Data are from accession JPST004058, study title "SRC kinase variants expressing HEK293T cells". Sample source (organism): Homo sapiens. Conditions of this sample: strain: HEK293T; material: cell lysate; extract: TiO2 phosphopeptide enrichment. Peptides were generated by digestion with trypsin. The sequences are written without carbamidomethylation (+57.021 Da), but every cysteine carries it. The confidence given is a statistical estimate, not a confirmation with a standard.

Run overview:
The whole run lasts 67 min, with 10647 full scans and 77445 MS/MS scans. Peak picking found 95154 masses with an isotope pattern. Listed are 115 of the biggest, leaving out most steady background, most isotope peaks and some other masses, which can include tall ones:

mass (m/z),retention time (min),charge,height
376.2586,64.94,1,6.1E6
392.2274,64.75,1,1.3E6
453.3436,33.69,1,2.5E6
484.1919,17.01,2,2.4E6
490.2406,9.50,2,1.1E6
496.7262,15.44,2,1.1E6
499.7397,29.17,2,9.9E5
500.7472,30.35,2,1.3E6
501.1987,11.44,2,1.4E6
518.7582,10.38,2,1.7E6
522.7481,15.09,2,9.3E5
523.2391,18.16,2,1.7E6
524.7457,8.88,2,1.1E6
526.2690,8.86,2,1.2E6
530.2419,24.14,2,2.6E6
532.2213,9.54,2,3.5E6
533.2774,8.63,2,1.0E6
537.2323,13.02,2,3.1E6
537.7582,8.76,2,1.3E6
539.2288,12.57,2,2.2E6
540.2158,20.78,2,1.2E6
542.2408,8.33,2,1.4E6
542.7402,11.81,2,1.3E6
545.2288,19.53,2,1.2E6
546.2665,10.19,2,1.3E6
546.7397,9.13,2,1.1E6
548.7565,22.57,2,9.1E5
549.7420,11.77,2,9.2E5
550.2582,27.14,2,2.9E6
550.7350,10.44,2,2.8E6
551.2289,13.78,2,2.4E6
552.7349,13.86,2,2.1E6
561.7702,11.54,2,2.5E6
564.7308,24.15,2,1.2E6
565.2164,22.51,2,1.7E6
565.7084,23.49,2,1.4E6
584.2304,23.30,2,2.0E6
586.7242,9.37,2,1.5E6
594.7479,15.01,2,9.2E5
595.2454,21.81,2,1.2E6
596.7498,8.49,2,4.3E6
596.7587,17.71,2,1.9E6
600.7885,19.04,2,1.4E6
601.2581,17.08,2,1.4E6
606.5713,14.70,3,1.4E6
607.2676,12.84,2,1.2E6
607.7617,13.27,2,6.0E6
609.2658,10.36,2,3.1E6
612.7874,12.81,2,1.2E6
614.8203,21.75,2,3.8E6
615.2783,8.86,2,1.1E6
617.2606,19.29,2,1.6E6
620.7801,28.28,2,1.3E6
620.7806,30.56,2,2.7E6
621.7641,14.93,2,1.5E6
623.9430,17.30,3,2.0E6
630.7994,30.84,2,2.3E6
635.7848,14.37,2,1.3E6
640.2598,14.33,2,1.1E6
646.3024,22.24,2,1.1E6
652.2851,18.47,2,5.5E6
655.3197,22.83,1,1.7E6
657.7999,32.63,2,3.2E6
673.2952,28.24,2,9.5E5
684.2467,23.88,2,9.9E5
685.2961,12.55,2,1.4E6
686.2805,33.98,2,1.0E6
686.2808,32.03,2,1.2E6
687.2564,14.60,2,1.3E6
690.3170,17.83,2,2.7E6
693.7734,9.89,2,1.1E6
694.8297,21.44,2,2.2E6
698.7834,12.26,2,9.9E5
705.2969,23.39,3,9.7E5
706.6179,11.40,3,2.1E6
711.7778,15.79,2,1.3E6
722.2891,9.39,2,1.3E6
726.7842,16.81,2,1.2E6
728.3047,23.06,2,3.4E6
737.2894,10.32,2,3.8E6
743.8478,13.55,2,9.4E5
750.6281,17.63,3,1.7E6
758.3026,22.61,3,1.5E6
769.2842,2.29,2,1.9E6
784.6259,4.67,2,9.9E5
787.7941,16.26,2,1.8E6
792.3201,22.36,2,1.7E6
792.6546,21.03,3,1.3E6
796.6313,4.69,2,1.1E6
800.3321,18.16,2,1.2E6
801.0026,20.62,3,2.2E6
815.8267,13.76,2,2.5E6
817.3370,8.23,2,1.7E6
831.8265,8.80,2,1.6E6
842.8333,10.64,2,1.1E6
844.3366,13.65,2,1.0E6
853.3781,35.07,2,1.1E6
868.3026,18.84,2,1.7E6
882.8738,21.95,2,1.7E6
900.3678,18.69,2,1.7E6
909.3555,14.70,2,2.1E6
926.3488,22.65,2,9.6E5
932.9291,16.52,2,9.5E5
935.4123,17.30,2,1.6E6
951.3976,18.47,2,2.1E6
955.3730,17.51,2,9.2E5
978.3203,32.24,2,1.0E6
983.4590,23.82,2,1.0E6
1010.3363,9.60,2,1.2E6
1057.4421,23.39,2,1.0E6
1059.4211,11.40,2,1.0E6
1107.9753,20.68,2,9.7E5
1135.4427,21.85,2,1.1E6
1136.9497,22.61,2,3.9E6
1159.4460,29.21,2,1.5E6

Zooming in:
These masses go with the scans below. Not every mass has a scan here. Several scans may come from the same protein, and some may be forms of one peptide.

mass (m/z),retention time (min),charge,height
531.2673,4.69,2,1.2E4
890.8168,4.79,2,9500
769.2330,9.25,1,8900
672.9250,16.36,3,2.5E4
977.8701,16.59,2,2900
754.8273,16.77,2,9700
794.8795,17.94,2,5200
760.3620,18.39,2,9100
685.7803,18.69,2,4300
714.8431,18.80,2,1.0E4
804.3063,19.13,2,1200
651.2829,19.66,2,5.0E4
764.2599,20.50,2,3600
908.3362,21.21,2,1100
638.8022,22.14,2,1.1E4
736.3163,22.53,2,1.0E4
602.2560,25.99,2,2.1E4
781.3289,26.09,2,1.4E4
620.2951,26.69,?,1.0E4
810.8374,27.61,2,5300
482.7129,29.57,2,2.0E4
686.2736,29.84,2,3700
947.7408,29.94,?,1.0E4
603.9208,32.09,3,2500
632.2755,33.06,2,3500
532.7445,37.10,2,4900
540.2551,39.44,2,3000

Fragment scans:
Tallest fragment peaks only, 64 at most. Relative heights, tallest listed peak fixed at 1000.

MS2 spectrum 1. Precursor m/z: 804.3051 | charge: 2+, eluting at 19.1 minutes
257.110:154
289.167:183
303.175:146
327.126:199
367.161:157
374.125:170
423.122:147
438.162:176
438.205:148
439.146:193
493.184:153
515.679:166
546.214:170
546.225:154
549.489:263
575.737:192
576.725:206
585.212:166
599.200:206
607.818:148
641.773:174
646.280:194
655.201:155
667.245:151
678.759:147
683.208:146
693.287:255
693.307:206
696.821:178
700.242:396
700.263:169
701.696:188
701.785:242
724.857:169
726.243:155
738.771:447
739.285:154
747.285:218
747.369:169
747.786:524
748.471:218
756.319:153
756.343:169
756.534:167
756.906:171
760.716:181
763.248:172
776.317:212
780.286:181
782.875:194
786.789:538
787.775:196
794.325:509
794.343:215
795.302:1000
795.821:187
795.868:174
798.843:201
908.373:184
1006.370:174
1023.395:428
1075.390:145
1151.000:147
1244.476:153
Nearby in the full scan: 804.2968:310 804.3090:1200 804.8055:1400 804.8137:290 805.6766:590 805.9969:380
Candidate: NPDEEDNTFY(+79.97)QR, 0.99
Protein: Latexin (LXN, Q9BS40)
Explained peaks: y_2 (303.175); y_3 (546.214); y_4 (693.287); y_5 (794.325); y_6 (908.373); y_7 (1023.395); y_8²⁺ (576.725); y_11²⁺ (747.285); b_3 (327.126); b_5 (585.212); b_6 (700.242); y_5-H2O (776.317); y_7-NH3 (1006.370); y_11-NH3²⁺ (738.771); b_4-H2O (438.162); b_4-NH3 (439.146); b_6-NH3 (683.208); prec-H2O²⁺ (795.302)

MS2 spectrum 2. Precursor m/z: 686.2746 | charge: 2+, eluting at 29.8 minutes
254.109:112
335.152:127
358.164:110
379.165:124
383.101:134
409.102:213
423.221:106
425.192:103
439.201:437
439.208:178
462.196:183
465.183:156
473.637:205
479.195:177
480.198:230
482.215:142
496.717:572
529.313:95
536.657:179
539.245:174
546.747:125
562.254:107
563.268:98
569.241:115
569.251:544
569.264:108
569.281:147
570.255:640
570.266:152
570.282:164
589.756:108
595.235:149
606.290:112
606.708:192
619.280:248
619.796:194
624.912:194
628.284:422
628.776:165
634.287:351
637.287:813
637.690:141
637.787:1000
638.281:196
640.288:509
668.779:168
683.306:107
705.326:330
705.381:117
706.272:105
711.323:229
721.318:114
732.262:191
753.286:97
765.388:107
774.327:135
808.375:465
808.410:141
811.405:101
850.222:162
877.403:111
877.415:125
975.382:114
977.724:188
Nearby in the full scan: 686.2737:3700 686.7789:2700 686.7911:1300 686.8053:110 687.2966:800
Candidate: (-17.03)-QAVDS(+79.97)PAASFCR, 0.99
Protein: Nucleolar protein 6 (NOL6, Q9H6R4)
Explained peaks: y_2 (335.152); y_3 (482.215); y_4 (569.251); y_5 (640.288); y_6 (711.323); y_7 (808.375); y_8 (975.382); y_10²⁺ (595.235); b_7 (732.262); y_3-NH3 (465.183); y_8-H3PO4 (877.403); y_8-H3PO4²⁺ (439.201); y_8-H2O²⁺ (479.195); y_9-H3PO4²⁺ (496.717); b_4-H2O (379.165); b_7-H3PO4 (634.287); b_8-H3PO4 (705.326); prec-H3PO4²⁺ (637.287); prec-H3PO4²⁺ M+1 (637.787)

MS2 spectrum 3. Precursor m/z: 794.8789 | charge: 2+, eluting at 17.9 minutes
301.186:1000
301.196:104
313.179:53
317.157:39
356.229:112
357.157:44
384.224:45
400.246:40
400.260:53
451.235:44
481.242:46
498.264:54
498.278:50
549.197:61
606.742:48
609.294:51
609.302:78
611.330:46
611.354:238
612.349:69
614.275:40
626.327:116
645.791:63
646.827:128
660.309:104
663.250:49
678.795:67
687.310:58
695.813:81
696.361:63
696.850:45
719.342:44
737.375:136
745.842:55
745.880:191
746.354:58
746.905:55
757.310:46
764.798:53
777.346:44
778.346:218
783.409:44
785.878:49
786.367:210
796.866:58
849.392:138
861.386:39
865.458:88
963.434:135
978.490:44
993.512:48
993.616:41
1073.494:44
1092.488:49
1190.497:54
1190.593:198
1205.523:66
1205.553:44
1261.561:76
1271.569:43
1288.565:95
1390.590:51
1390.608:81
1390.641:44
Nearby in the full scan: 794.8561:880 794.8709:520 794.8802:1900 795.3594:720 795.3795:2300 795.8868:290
Candidate: VVNANQNAS(+79.97)PNVPGK, 0.99
Protein: MAX gene-associated protein (MGA, Q8IWI9)
Explained peaks: y_3 (301.186); y_4 (400.260); y_6 (611.354); y_7 (778.346); y_8 (849.392); y_9 (963.434); y_11 (1205.523); y_13 (1390.608); y_13²⁺ (695.813); b_4 (384.224); b_5 (498.264); b_6 (626.327); b_12 (1288.565); y_9-H3PO4 (865.458); y_10-H3PO4 (993.512); y_10-H2O (1073.494); y_13-H3PO4²⁺ (646.827); y_14-H3PO4²⁺ (696.361); b_5-NH3 (481.242); b_6-NH3 (609.302); b_12-H3PO4 (1190.593); a_4 (356.229); prec-H3PO4²⁺ (745.880); prec-H2O²⁺ (785.878); prec-NH3²⁺ (786.367)

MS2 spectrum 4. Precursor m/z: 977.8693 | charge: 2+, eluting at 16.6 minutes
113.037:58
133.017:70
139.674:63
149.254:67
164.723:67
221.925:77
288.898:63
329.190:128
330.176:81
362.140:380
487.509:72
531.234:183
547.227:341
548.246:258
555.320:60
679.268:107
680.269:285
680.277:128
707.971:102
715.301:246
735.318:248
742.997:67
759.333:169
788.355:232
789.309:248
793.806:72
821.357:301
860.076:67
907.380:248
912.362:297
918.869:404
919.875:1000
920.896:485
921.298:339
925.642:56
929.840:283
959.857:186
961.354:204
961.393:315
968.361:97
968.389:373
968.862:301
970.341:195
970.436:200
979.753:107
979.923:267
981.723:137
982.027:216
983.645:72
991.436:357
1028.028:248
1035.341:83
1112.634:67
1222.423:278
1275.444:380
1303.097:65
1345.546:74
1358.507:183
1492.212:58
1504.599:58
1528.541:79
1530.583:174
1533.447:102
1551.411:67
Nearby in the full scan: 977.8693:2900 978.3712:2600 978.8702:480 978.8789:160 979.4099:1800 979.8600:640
Candidate: METVSNASS(+79.97)SSNPSS(+79.97)PGR, 0.35; or METVSNAS(+79.97)SSSNPSS(+79.97)PGR, 0.30; or METVSNASS(+79.97)SSNPS(+79.97)SPGR, 0.05; or METVSNAS(+79.97)SSSNPS(+79.97)SPGR, 0.05; or another sequence or form, 0.25
Protein: Sister chromatid cohesion protein PDS5 homolog B (PDS5B, Q9NTI5), if the peptide is right
Explained peaks, taking the likeliest candidate: y_3 (329.190); y_6 (680.277); y_9 (968.389); y_11 (1222.423); y_17²⁺ (912.362); b_3 (362.140); b_5 (548.246); b_12 (1275.444); b_7-H2O (715.301); b_9-NH3 (970.341); b_15-H3PO4 (1528.541); prec-H2O²⁺ (968.862)

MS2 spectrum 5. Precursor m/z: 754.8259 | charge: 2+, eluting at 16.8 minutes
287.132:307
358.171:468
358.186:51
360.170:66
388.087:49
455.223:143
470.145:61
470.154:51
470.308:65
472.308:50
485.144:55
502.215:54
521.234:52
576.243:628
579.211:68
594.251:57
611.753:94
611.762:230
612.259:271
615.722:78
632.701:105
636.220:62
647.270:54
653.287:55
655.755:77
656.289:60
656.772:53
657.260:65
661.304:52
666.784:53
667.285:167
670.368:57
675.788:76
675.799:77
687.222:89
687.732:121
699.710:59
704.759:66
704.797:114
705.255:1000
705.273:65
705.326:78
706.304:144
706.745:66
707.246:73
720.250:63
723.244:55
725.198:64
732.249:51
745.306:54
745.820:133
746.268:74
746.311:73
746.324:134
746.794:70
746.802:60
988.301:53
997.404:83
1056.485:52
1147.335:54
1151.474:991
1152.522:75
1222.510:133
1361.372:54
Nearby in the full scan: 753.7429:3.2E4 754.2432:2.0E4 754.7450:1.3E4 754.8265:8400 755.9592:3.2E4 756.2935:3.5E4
Candidate: TGQAPGY(+79.97)SYTAANK, 0.70; or TGQAPGYSY(+79.97)TAANK, 0.20
Protein: Cytochrome c (CYCS, P99999)
Explained peaks, taking the likeliest candidate: y_8 (997.404); y_10 (1151.474); y_10²⁺ (576.243); y_11 (1222.510); y_11²⁺ (611.762); y_12²⁺ (675.788); b_3 (287.132); b_4 (358.171); b_5 (455.223); y_12-H2O²⁺ (666.784); prec-H2O²⁺ (745.820); prec-NH3²⁺ (746.311); internal-GY(+79.97)S (388.087); internal-PGY(+79.97)S (485.144); y_11²⁺ M+1 (612.259); prec-H2O²⁺ M+1 (746.324)

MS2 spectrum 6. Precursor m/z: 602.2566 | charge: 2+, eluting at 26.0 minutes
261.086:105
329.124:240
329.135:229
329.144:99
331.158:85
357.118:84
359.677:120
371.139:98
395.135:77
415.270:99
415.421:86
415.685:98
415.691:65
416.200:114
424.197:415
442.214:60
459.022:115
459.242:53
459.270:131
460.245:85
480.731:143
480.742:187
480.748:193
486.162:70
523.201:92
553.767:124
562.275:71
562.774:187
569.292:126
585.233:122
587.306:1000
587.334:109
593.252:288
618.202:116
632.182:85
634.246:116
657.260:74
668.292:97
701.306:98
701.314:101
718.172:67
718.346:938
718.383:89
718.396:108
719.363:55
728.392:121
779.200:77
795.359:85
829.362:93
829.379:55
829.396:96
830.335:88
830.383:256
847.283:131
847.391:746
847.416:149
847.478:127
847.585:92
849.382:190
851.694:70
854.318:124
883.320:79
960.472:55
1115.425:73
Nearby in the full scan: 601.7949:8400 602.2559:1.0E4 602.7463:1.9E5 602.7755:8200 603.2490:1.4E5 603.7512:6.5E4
Candidate: Y(+79.97)IEMQHFR, 0.99
Protein: ATP-dependent DNA/RNA helicase DHX36 (DHX36, Q9H2U1)
Explained peaks: y_3 (459.242); y_4 (587.306); y_5 (718.346); y_5²⁺ (359.677); y_6 (847.391); y_6²⁺ (424.197); y_7 (960.472); y_7²⁺ (480.742); b_2 (357.118); b_3 (486.162); y_3-NH3 (442.214); y_4-H2O (569.292); y_5-NH3 (701.314); y_6-H2O (829.379); y_6-NH3²⁺ (415.685); a_2 (329.124); prec-H2O²⁺ (593.252)

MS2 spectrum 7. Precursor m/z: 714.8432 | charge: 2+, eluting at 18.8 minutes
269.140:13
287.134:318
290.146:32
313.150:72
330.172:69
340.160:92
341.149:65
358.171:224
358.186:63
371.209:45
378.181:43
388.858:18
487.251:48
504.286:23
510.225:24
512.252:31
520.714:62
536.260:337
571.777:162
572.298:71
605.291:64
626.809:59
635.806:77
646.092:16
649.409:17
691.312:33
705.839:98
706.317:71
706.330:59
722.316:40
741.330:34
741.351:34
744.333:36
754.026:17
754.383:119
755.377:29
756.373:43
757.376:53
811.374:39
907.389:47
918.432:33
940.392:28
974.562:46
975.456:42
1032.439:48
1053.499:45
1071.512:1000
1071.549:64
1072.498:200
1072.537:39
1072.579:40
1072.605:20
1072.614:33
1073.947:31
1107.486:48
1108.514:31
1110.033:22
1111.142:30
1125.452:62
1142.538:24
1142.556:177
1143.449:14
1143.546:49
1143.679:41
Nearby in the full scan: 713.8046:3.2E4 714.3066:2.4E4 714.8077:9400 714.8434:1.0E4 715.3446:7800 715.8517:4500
Candidate: TGQAPGYSYTAANK, 0.90
Protein: Cytochrome c (CYCS, P99999)
Explained peaks: y_5 (504.286); y_7 (754.383); y_10 (1071.512); y_10²⁺ (536.260); y_11 (1142.556); y_11²⁺ (571.777); y_12²⁺ (635.806); b_3 (287.134); b_4 (358.171); b_6 (512.252); y_5-NH3 (487.251); y_10-H2O (1053.499); y_12-H2O²⁺ (626.809); b_4-H2O (340.160); b_4-NH3 (341.149); b_8-H2O (744.333); b_9-H2O (907.389); prec-H2O²⁺ (705.839); prec-NH3²⁺ (706.330)

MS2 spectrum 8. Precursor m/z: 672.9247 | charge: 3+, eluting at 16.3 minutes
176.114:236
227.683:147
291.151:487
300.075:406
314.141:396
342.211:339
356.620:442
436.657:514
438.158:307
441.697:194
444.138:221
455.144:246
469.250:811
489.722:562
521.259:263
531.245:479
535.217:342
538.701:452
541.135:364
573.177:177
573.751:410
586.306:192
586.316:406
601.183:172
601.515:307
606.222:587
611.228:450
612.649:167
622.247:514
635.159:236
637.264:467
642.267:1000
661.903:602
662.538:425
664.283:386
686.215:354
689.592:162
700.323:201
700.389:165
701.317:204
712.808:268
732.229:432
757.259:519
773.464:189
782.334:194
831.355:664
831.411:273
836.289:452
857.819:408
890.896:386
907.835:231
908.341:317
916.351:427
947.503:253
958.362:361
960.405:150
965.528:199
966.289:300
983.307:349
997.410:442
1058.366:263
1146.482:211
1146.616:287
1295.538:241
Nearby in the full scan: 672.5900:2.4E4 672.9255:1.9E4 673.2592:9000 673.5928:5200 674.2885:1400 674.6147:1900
Candidate: NAEY(+79.97)QANADEMACQGHK, 0.99
Protein: Tubulin monoglutamylase TTLL4 (TTLL4, Q14679)
Explained peaks: y_4 (469.250); y_6 (700.323); y_7 (831.355); y_8 (960.405); y_10 (1146.482); y_15²⁺ (916.351); b_5 (686.215); b_6 (757.259); y_11-NH3²⁺ (622.247); y_15-NH3²⁺ (907.835); b_4-NH3 (541.135); y_15-NH3²⁺ M+1 (908.341)

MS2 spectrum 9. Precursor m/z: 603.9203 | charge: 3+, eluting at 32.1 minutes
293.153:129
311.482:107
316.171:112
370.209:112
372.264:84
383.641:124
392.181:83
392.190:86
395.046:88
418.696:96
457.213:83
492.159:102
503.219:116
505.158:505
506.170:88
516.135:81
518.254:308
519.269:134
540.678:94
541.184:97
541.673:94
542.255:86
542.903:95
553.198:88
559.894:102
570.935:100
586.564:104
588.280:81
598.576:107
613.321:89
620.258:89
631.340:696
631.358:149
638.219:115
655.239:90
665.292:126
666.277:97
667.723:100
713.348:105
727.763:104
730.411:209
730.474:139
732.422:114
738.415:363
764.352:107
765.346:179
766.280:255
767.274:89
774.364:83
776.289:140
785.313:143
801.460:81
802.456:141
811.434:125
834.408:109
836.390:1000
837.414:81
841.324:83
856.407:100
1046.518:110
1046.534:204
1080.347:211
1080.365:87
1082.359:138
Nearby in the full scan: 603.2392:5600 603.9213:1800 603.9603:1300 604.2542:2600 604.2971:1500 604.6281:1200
Candidate: MCIPPS(+79.97)Y(+79.97)ADLGKAAR, 0.45; or another sequence or form, 0.55
Protein: Non-selective voltage-gated ion channel VDAC2 (VDAC2, P45880), if the peptide is right
Explained peaks: y_7 (730.411); y_8 (801.460); b_6 (766.280); b_8 (1080.347)

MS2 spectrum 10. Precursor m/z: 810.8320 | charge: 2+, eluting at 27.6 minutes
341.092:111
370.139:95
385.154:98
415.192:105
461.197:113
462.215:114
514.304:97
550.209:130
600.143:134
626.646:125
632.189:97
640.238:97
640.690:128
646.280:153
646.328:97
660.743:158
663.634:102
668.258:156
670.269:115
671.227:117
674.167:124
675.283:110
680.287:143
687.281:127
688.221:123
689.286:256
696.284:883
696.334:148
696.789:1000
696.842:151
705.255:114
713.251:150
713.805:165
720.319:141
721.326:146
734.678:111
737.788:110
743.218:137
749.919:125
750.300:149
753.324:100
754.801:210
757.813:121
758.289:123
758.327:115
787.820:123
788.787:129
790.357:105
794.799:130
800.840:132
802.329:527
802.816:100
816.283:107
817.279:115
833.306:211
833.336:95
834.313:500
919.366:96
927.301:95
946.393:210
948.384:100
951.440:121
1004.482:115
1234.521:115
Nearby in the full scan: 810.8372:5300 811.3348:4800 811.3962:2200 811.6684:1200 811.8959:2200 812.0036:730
Candidate: NESGTWIQY(+79.97)GEEK, 0.90
Protein: Zinc finger CCCH-type antiviral protein 1 (ZC3HAV1, Q7Z2W4)
Explained peaks: y_4 (462.215); y_5 (705.255); y_6 (833.306); y_7 (946.393); y_11²⁺ (689.286); b_6 (675.283); y_5-NH3 (688.221); y_6-NH3 (816.283); y_11-H2O²⁺ (680.287); b_4-H2O (370.139); prec-NH3²⁺ (802.329)

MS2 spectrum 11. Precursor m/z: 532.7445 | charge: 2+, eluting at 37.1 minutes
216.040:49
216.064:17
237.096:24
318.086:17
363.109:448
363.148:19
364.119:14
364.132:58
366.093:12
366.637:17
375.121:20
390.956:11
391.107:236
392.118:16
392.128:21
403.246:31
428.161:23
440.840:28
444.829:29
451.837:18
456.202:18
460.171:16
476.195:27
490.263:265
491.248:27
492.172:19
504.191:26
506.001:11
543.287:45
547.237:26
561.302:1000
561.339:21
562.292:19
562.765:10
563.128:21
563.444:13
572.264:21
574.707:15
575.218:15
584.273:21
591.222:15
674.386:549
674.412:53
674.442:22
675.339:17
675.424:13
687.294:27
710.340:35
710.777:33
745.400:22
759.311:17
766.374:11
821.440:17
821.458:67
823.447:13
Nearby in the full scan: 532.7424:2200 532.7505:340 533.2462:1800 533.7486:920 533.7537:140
Candidate: Y(+79.97)FLASLDR, 0.99
Protein: RNA polymerase-associated protein CTR9 homolog (CTR9, Q6PD62)
Explained peaks: y_4 (490.263); y_5 (561.302); y_6 (674.386); y_7 (821.458); b_2 (391.107); b_3 (504.191); y_5-H2O (543.287); a_1 (216.040); a_2 (363.109); a_3 (476.195)

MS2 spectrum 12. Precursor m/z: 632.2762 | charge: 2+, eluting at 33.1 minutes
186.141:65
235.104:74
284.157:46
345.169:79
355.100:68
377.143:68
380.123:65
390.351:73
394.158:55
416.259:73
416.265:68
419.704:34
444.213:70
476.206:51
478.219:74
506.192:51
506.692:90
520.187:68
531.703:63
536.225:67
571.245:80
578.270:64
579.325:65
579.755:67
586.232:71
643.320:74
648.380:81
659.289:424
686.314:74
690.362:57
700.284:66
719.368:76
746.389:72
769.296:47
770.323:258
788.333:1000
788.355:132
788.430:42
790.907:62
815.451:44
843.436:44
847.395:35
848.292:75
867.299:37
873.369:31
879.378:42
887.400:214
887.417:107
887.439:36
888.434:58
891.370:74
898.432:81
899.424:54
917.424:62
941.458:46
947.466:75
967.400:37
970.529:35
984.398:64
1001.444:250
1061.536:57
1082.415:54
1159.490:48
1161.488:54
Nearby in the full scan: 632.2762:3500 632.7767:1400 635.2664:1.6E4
Candidate: DFNVEY(+79.97)IQR, 0.99
Protein: Lysine-specific demethylase 2A (KDM2A, Q9Y2K7)
Explained peaks: y_3 (416.259); y_4 (659.289); y_5 (788.333); y_6 (887.400); y_6²⁺ (444.213); y_7 (1001.444); b_3 (377.143); b_4 (476.206); b_6 (848.292); y_5-H2O (770.323); a_2 (235.104)

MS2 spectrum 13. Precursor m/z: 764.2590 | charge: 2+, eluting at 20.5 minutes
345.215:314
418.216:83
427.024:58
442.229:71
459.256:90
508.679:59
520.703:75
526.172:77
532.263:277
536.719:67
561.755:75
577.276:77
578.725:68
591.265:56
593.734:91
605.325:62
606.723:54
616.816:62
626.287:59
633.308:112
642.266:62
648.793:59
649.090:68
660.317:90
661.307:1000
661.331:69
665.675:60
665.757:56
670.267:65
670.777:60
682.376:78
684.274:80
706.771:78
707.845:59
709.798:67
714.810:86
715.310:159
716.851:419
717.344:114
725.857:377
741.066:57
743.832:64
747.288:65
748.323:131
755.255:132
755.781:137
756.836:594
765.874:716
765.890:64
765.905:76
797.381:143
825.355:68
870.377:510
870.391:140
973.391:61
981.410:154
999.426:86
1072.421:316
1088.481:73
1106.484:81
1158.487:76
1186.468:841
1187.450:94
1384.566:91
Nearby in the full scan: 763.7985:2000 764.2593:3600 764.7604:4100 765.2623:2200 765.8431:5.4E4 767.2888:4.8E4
Candidate: (+42.01)-S(+79.97)YDY(+79.97)HQNWGR, 0.80; or another sequence or form, 0.20
Protein: ATP-dependent DNA/RNA helicase DHX36 (DHX36, Q9H2U1), if the peptide is right
Explained peaks: y_3 (418.216); y_4 (532.263); y_5 (660.317); y_6 (797.381); y_7²⁺ (520.703); prec-H2O²⁺ (755.255)

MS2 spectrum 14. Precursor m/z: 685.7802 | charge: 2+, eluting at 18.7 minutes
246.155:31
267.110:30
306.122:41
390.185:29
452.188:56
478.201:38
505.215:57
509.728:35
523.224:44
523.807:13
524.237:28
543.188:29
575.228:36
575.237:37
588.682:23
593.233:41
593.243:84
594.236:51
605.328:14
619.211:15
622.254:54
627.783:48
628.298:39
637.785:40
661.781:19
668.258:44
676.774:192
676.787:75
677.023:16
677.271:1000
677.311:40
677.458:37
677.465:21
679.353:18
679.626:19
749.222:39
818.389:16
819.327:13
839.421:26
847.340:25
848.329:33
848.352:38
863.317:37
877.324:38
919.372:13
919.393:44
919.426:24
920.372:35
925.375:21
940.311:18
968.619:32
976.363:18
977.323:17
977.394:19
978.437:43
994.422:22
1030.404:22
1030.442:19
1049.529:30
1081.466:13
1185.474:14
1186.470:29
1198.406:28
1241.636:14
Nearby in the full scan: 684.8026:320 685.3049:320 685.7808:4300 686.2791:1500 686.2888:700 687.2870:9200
Candidate: QGHEAY(+79.97)VEMAR, 0.90
Protein: PH-interacting protein (PHIP, Q8WWQ0)
Explained peaks: y_2 (246.155); y_6 (848.329); y_7 (919.372); y_9 (1185.474); y_9²⁺ (593.243); b_4 (452.188); b_5 (523.224); y_8-H2O (1030.404); b_3-NH3 (306.122); b_5-H2O (505.215); b_6-NH3 (749.222); prec-H2O²⁺ (676.774); prec-NH3²⁺ (677.271); internal-HE (267.110)

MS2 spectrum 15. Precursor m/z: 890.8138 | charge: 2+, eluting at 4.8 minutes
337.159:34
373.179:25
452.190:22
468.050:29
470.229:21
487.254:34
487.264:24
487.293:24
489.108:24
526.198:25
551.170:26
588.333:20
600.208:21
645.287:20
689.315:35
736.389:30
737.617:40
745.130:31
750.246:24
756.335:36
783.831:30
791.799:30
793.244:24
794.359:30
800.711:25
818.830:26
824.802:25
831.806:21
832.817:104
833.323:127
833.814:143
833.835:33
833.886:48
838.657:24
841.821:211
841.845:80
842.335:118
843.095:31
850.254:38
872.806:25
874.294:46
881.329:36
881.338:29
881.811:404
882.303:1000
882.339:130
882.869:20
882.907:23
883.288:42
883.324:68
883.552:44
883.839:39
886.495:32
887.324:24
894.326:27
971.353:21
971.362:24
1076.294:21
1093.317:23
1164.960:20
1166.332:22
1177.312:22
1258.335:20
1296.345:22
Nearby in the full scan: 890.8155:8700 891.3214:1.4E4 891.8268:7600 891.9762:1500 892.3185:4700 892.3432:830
Candidate: QRS(+79.97)DQDS(+79.97)DSDQPSR, 0.45; or QRS(+79.97)DQDSDS(+79.97)DQPSR, 0.10; or another sequence or form, 0.45
Protein: RNA polymerase-associated protein CTR9 homolog (CTR9, Q6PD62), if the peptide is right
Explained peaks, taking the likeliest candidate: y_4 (487.264); y_6 (689.315); y_8 (971.353); y_4-NH3 (470.229); b_6-NH3 (793.244); prec-H3PO4²⁺ (841.821); prec-H2O²⁺ (881.811); prec-NH3²⁺ (882.303)

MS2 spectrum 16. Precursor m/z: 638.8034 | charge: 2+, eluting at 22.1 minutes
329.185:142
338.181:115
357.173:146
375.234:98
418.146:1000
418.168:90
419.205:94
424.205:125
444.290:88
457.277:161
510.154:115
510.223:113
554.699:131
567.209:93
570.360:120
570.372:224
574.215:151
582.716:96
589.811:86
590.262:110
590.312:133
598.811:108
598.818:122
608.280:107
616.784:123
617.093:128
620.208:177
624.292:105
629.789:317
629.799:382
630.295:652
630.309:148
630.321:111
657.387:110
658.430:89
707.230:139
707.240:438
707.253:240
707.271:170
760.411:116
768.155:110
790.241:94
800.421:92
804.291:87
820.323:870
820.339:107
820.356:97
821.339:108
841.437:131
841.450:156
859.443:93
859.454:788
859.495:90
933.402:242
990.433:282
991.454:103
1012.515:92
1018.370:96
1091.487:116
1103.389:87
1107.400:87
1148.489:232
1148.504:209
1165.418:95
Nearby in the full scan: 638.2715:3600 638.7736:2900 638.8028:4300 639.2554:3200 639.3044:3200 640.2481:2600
Candidate: KGTGLLSSDY(+79.97)R, 0.99
Protein: Zinc finger CCCH-type antiviral protein 1 (ZC3HAV1, Q7Z2W4)
Explained peaks: y_2 (418.146); y_4 (620.208); y_5 (707.240); y_6 (820.323); y_7 (933.402); y_8 (990.433); y_9 (1091.487); y_10 (1148.504); b_5 (457.277); b_6 (570.360); b_7 (657.387); b_9 (859.454); b_9-H2O (841.437); prec-H3PO4²⁺ (589.811); prec-H2O²⁺ (629.799); prec-NH3²⁺ (630.295); internal-GTGL (329.185)

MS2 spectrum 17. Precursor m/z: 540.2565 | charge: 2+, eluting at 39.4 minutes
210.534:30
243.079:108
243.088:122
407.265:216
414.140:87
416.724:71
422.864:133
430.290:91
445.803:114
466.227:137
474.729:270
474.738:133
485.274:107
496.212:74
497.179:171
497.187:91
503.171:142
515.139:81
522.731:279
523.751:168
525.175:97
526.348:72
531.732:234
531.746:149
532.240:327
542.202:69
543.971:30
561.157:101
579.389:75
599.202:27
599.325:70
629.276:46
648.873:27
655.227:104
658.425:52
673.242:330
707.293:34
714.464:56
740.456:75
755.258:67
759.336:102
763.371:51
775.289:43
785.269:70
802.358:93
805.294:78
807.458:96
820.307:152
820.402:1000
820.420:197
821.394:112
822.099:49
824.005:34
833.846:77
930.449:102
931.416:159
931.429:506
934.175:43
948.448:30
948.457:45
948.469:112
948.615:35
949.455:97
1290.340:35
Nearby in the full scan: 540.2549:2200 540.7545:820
Candidate: MQY(+79.97)GLFLK, 0.95
Protein: DNA primase large subunit (PRIM2, P49643)
Explained peaks: y_3 (407.265); y_6 (820.402); y_7 (948.457); y_7²⁺ (474.729); b_5 (673.242); b_6 (820.307); y_7-NH3 (931.429); b_2-NH3 (243.079); b_5-H2O (655.227); prec-NH3²⁺ (531.746); internal-Y(+79.97)GL (414.140); internal-QY(+79.97)GL (542.202)

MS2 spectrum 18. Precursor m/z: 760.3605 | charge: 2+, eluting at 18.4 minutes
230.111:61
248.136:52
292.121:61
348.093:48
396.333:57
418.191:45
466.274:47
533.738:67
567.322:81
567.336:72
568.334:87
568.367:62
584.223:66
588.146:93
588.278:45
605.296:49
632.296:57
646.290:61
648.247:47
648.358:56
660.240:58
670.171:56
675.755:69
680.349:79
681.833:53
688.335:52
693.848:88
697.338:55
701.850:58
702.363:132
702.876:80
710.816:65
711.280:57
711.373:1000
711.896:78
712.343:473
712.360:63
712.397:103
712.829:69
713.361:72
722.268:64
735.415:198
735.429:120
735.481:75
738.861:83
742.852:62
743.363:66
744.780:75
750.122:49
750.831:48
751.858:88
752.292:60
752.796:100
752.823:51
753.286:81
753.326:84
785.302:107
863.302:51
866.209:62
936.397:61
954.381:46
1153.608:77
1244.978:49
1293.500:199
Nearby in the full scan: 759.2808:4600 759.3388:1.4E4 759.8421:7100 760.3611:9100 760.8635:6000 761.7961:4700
Candidate: none found

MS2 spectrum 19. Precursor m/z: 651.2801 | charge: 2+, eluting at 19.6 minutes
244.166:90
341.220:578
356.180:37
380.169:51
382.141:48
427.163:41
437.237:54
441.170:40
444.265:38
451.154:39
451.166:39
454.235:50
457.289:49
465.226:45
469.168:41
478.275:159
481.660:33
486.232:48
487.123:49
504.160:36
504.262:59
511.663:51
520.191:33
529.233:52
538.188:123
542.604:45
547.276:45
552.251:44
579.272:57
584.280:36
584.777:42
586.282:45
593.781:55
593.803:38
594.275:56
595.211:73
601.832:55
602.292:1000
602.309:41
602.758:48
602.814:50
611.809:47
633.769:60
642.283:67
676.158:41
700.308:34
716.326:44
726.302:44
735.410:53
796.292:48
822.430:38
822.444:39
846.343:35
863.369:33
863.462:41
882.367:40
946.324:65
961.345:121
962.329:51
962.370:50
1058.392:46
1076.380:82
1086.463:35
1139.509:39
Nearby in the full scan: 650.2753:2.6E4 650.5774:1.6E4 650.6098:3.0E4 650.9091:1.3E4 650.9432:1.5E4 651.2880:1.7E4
Candidate: (-17.03)-QSNS(+79.97)SSGLHPPK, 0.90; or (-17.03)-QS(+79.97)NSSSGLHPPK, 0.05
Protein: DmX-like protein 1 (DMXL1, Q9Y485)
Explained peaks, taking the likeliest candidate: y_2 (244.166); y_3 (341.220); y_4 (478.275); y_7 (735.410); y_8 (822.444); y_10²⁺ (552.251); b_9 (961.345); b_10 (1058.392); y_10-NH3 (1086.463); b_4-H3PO4 (382.141); b_5-H3PO4 (469.168); b_8-H3PO4 (726.302); b_9-H3PO4 (863.369); b_11-H3PO4²⁺ (529.233); prec-H3PO4²⁺ (602.292); prec-H2O²⁺ (642.283)

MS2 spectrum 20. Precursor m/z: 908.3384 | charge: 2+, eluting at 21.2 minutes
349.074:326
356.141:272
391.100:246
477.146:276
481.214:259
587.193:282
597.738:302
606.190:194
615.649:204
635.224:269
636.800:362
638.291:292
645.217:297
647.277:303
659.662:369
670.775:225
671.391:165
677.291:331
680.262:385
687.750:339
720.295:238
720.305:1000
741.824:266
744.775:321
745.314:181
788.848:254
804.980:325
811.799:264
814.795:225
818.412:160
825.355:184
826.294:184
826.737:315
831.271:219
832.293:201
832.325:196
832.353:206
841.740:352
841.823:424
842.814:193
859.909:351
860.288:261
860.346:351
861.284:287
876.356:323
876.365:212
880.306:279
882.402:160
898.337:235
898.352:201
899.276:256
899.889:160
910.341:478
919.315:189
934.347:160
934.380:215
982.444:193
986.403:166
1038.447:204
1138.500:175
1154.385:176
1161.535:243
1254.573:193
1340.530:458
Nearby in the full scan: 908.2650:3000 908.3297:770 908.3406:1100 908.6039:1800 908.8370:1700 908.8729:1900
Candidate: KPEDPEECPEEVY(+79.97)D, 0.50; or another sequence or form, 0.50
Protein: PSME3-interacting protein (PSME3IP1, Q9GZU8), if the peptide is right
Explained peaks: y_6 (831.271); b_7 (825.355); b_11 (1340.530); b_11²⁺ (670.775); b_12²⁺ (720.305); b_13²⁺ (841.823); b_10-NH3²⁺ (597.738)

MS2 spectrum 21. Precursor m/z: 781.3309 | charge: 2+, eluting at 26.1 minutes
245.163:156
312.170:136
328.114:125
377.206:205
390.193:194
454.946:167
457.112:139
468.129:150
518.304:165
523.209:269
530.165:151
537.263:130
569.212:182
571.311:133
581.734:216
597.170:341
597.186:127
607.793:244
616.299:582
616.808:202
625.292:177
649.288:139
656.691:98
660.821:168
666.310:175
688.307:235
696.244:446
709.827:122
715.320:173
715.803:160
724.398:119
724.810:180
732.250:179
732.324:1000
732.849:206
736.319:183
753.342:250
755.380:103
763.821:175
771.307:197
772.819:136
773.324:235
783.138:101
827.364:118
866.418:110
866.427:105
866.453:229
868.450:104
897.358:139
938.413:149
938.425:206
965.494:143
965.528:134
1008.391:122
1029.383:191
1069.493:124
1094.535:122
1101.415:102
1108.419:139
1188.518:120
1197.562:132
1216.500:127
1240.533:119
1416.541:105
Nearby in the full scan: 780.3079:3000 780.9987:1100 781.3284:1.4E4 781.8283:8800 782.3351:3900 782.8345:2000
Candidate: Y(+79.97)SHEVLSEENFK, 0.95; or YS(+79.97)HEVLSEENFK, 0.05
Protein: Zinc finger CCCH-type antiviral protein 1 (ZC3HAV1, Q7Z2W4)
Explained peaks, taking the likeliest candidate: y_4 (537.263); y_5 (666.310); y_6 (753.342); y_7 (866.427); y_8 (965.494); y_9 (1094.535); y_10²⁺ (616.299); b_3 (468.129); b_4 (597.170); b_5 (696.244); y_5-NH3 (649.288); y_6-NH3 (736.319); y_10-NH3²⁺ (607.793); prec-NH3²⁺ (772.819); prec-NH3²⁺ M+1 (773.324)

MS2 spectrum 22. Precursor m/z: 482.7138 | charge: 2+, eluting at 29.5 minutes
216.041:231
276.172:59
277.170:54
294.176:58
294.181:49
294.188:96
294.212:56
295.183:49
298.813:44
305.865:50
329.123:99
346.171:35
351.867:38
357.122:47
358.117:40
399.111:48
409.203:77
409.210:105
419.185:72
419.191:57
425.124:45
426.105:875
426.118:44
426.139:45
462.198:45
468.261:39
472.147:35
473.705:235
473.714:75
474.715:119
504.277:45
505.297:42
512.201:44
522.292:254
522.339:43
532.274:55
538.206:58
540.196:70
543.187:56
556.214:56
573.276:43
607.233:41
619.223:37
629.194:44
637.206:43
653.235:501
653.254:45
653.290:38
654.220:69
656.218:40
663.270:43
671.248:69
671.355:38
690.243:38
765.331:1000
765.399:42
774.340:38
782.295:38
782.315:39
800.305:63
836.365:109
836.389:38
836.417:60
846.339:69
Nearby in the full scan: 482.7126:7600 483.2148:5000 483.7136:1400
Candidate: QAY(+79.97)LDFK, 0.99
Protein: DnaJ homolog subfamily C member 9 (DNAJC9, Q8WXX5)
Explained peaks: y_2 (294.181); y_3 (409.210); y_4 (522.292); y_5 (765.331); y_6 (836.365); b_4 (556.214); b_5 (671.248); y_2-H2O (276.172); y_4-H2O (504.277); b_3-H2O (425.124); b_3-NH3 (426.105); b_4-H2O (538.206); b_5-H2O (653.235); b_5-NH3 (654.220); b_6-H2O (800.305); prec-H2O²⁺ (473.705); internal-Y(+79.97)L (357.122); internal-Y(+79.97)LD (472.147); internal-AY(+79.97)LD (543.187); internal-Y(+79.97)LDF (619.223); immonium Y(ph) (216.041)

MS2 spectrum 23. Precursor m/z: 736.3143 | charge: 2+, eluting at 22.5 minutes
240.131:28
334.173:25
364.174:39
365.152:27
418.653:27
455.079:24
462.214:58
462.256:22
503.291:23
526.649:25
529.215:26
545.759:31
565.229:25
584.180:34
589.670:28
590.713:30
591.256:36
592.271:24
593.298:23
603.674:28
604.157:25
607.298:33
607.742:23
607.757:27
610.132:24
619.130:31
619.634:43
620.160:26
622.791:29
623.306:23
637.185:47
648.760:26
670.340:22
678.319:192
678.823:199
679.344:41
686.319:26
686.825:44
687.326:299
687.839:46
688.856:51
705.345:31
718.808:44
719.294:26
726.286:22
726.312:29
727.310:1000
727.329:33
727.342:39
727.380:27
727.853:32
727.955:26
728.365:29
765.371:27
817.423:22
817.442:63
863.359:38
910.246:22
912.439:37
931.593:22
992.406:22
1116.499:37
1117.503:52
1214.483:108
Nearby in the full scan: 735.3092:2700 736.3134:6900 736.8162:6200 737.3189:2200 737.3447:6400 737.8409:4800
Candidate: EKS(+79.97)DDILEEGEK, 0.90
Protein: tRNA (guanine(27)-N(2))-dimethyltransferase (TRMT1L, Q7Z2T5)
Explained peaks: y_4 (462.214); y_5 (591.256); y_7 (817.423); y_10 (1214.483); y_10²⁺ (607.742); y_6-H2O (686.319); y_10-H3PO4 (1116.499); y_11-H3PO4²⁺ (622.791); b_2-H2O (240.131); b_5-H2O (637.185); b_7-H2O (863.359); b_8-H3PO4 (912.439); b_8-H2O (992.406); prec-H3PO4²⁺ (687.326); prec-H2O²⁺ (727.310)

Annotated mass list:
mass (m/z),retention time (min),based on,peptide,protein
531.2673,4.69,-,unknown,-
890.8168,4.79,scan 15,QRS(+79.97)DQDS(+79.97)DSDQPSR (only a guess),"CTR9, if the peptide is right"
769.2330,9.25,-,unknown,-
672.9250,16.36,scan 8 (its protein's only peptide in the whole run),NAEY(+79.97)QANADEMACQGHK,TTLL4 (rests on one peptide)
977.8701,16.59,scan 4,METVSNASS(+79.97)SSNPSS(+79.97)PGR (only a guess),"PDS5B, if the peptide is right"
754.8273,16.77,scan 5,TGQAPGY(+79.97)SYTAANK (site uncertain),CYCS
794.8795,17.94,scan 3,VVNANQNAS(+79.97)PNVPGK,MGA
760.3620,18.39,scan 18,unknown,-
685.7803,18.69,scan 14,QGHEAY(+79.97)VEMAR,PHIP
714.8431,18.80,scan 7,TGQAPGYSYTAANK,CYCS
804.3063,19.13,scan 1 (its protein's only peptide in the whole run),NPDEEDNTFY(+79.97)QR,LXN (rests on one peptide)
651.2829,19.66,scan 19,(-17.03)-QSNS(+79.97)SSGLHPPK (site uncertain),DMXL1
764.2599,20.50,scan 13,(+42.01)-S(+79.97)YDY(+79.97)HQNWGR (uncertain),"DHX36, if the peptide is right"
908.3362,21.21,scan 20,KPEDPEECPEEVY(+79.97)D (only a guess),"PSME3IP1, if the peptide is right"
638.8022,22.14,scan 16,KGTGLLSSDY(+79.97)R,ZC3HAV1
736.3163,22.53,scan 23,EKS(+79.97)DDILEEGEK,TRMT1L
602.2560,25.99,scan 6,Y(+79.97)IEMQHFR,DHX36
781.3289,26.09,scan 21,Y(+79.97)SHEVLSEENFK (site uncertain),ZC3HAV1
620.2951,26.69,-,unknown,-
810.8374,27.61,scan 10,NESGTWIQY(+79.97)GEEK,ZC3HAV1
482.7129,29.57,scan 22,QAY(+79.97)LDFK,DNAJC9
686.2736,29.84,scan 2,(-17.03)-QAVDS(+79.97)PAASFCR,NOL6
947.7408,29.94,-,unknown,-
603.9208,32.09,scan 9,MCIPPS(+79.97)Y(+79.97)ADLGKAAR (only a guess),"VDAC2, if the peptide is right"
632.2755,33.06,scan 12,DFNVEY(+79.97)IQR,KDM2A
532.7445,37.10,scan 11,Y(+79.97)FLASLDR,CTR9
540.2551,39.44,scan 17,MQY(+79.97)GLFLK,PRIM2

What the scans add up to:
- Scans 10, 16 and 21: 3 peptides of Zinc finger CCCH-type antiviral protein 1 (ZC3HAV1, Q7Z2W4). These scans cover residues 108-119, 401-411 and 613-625 of its 902 residues.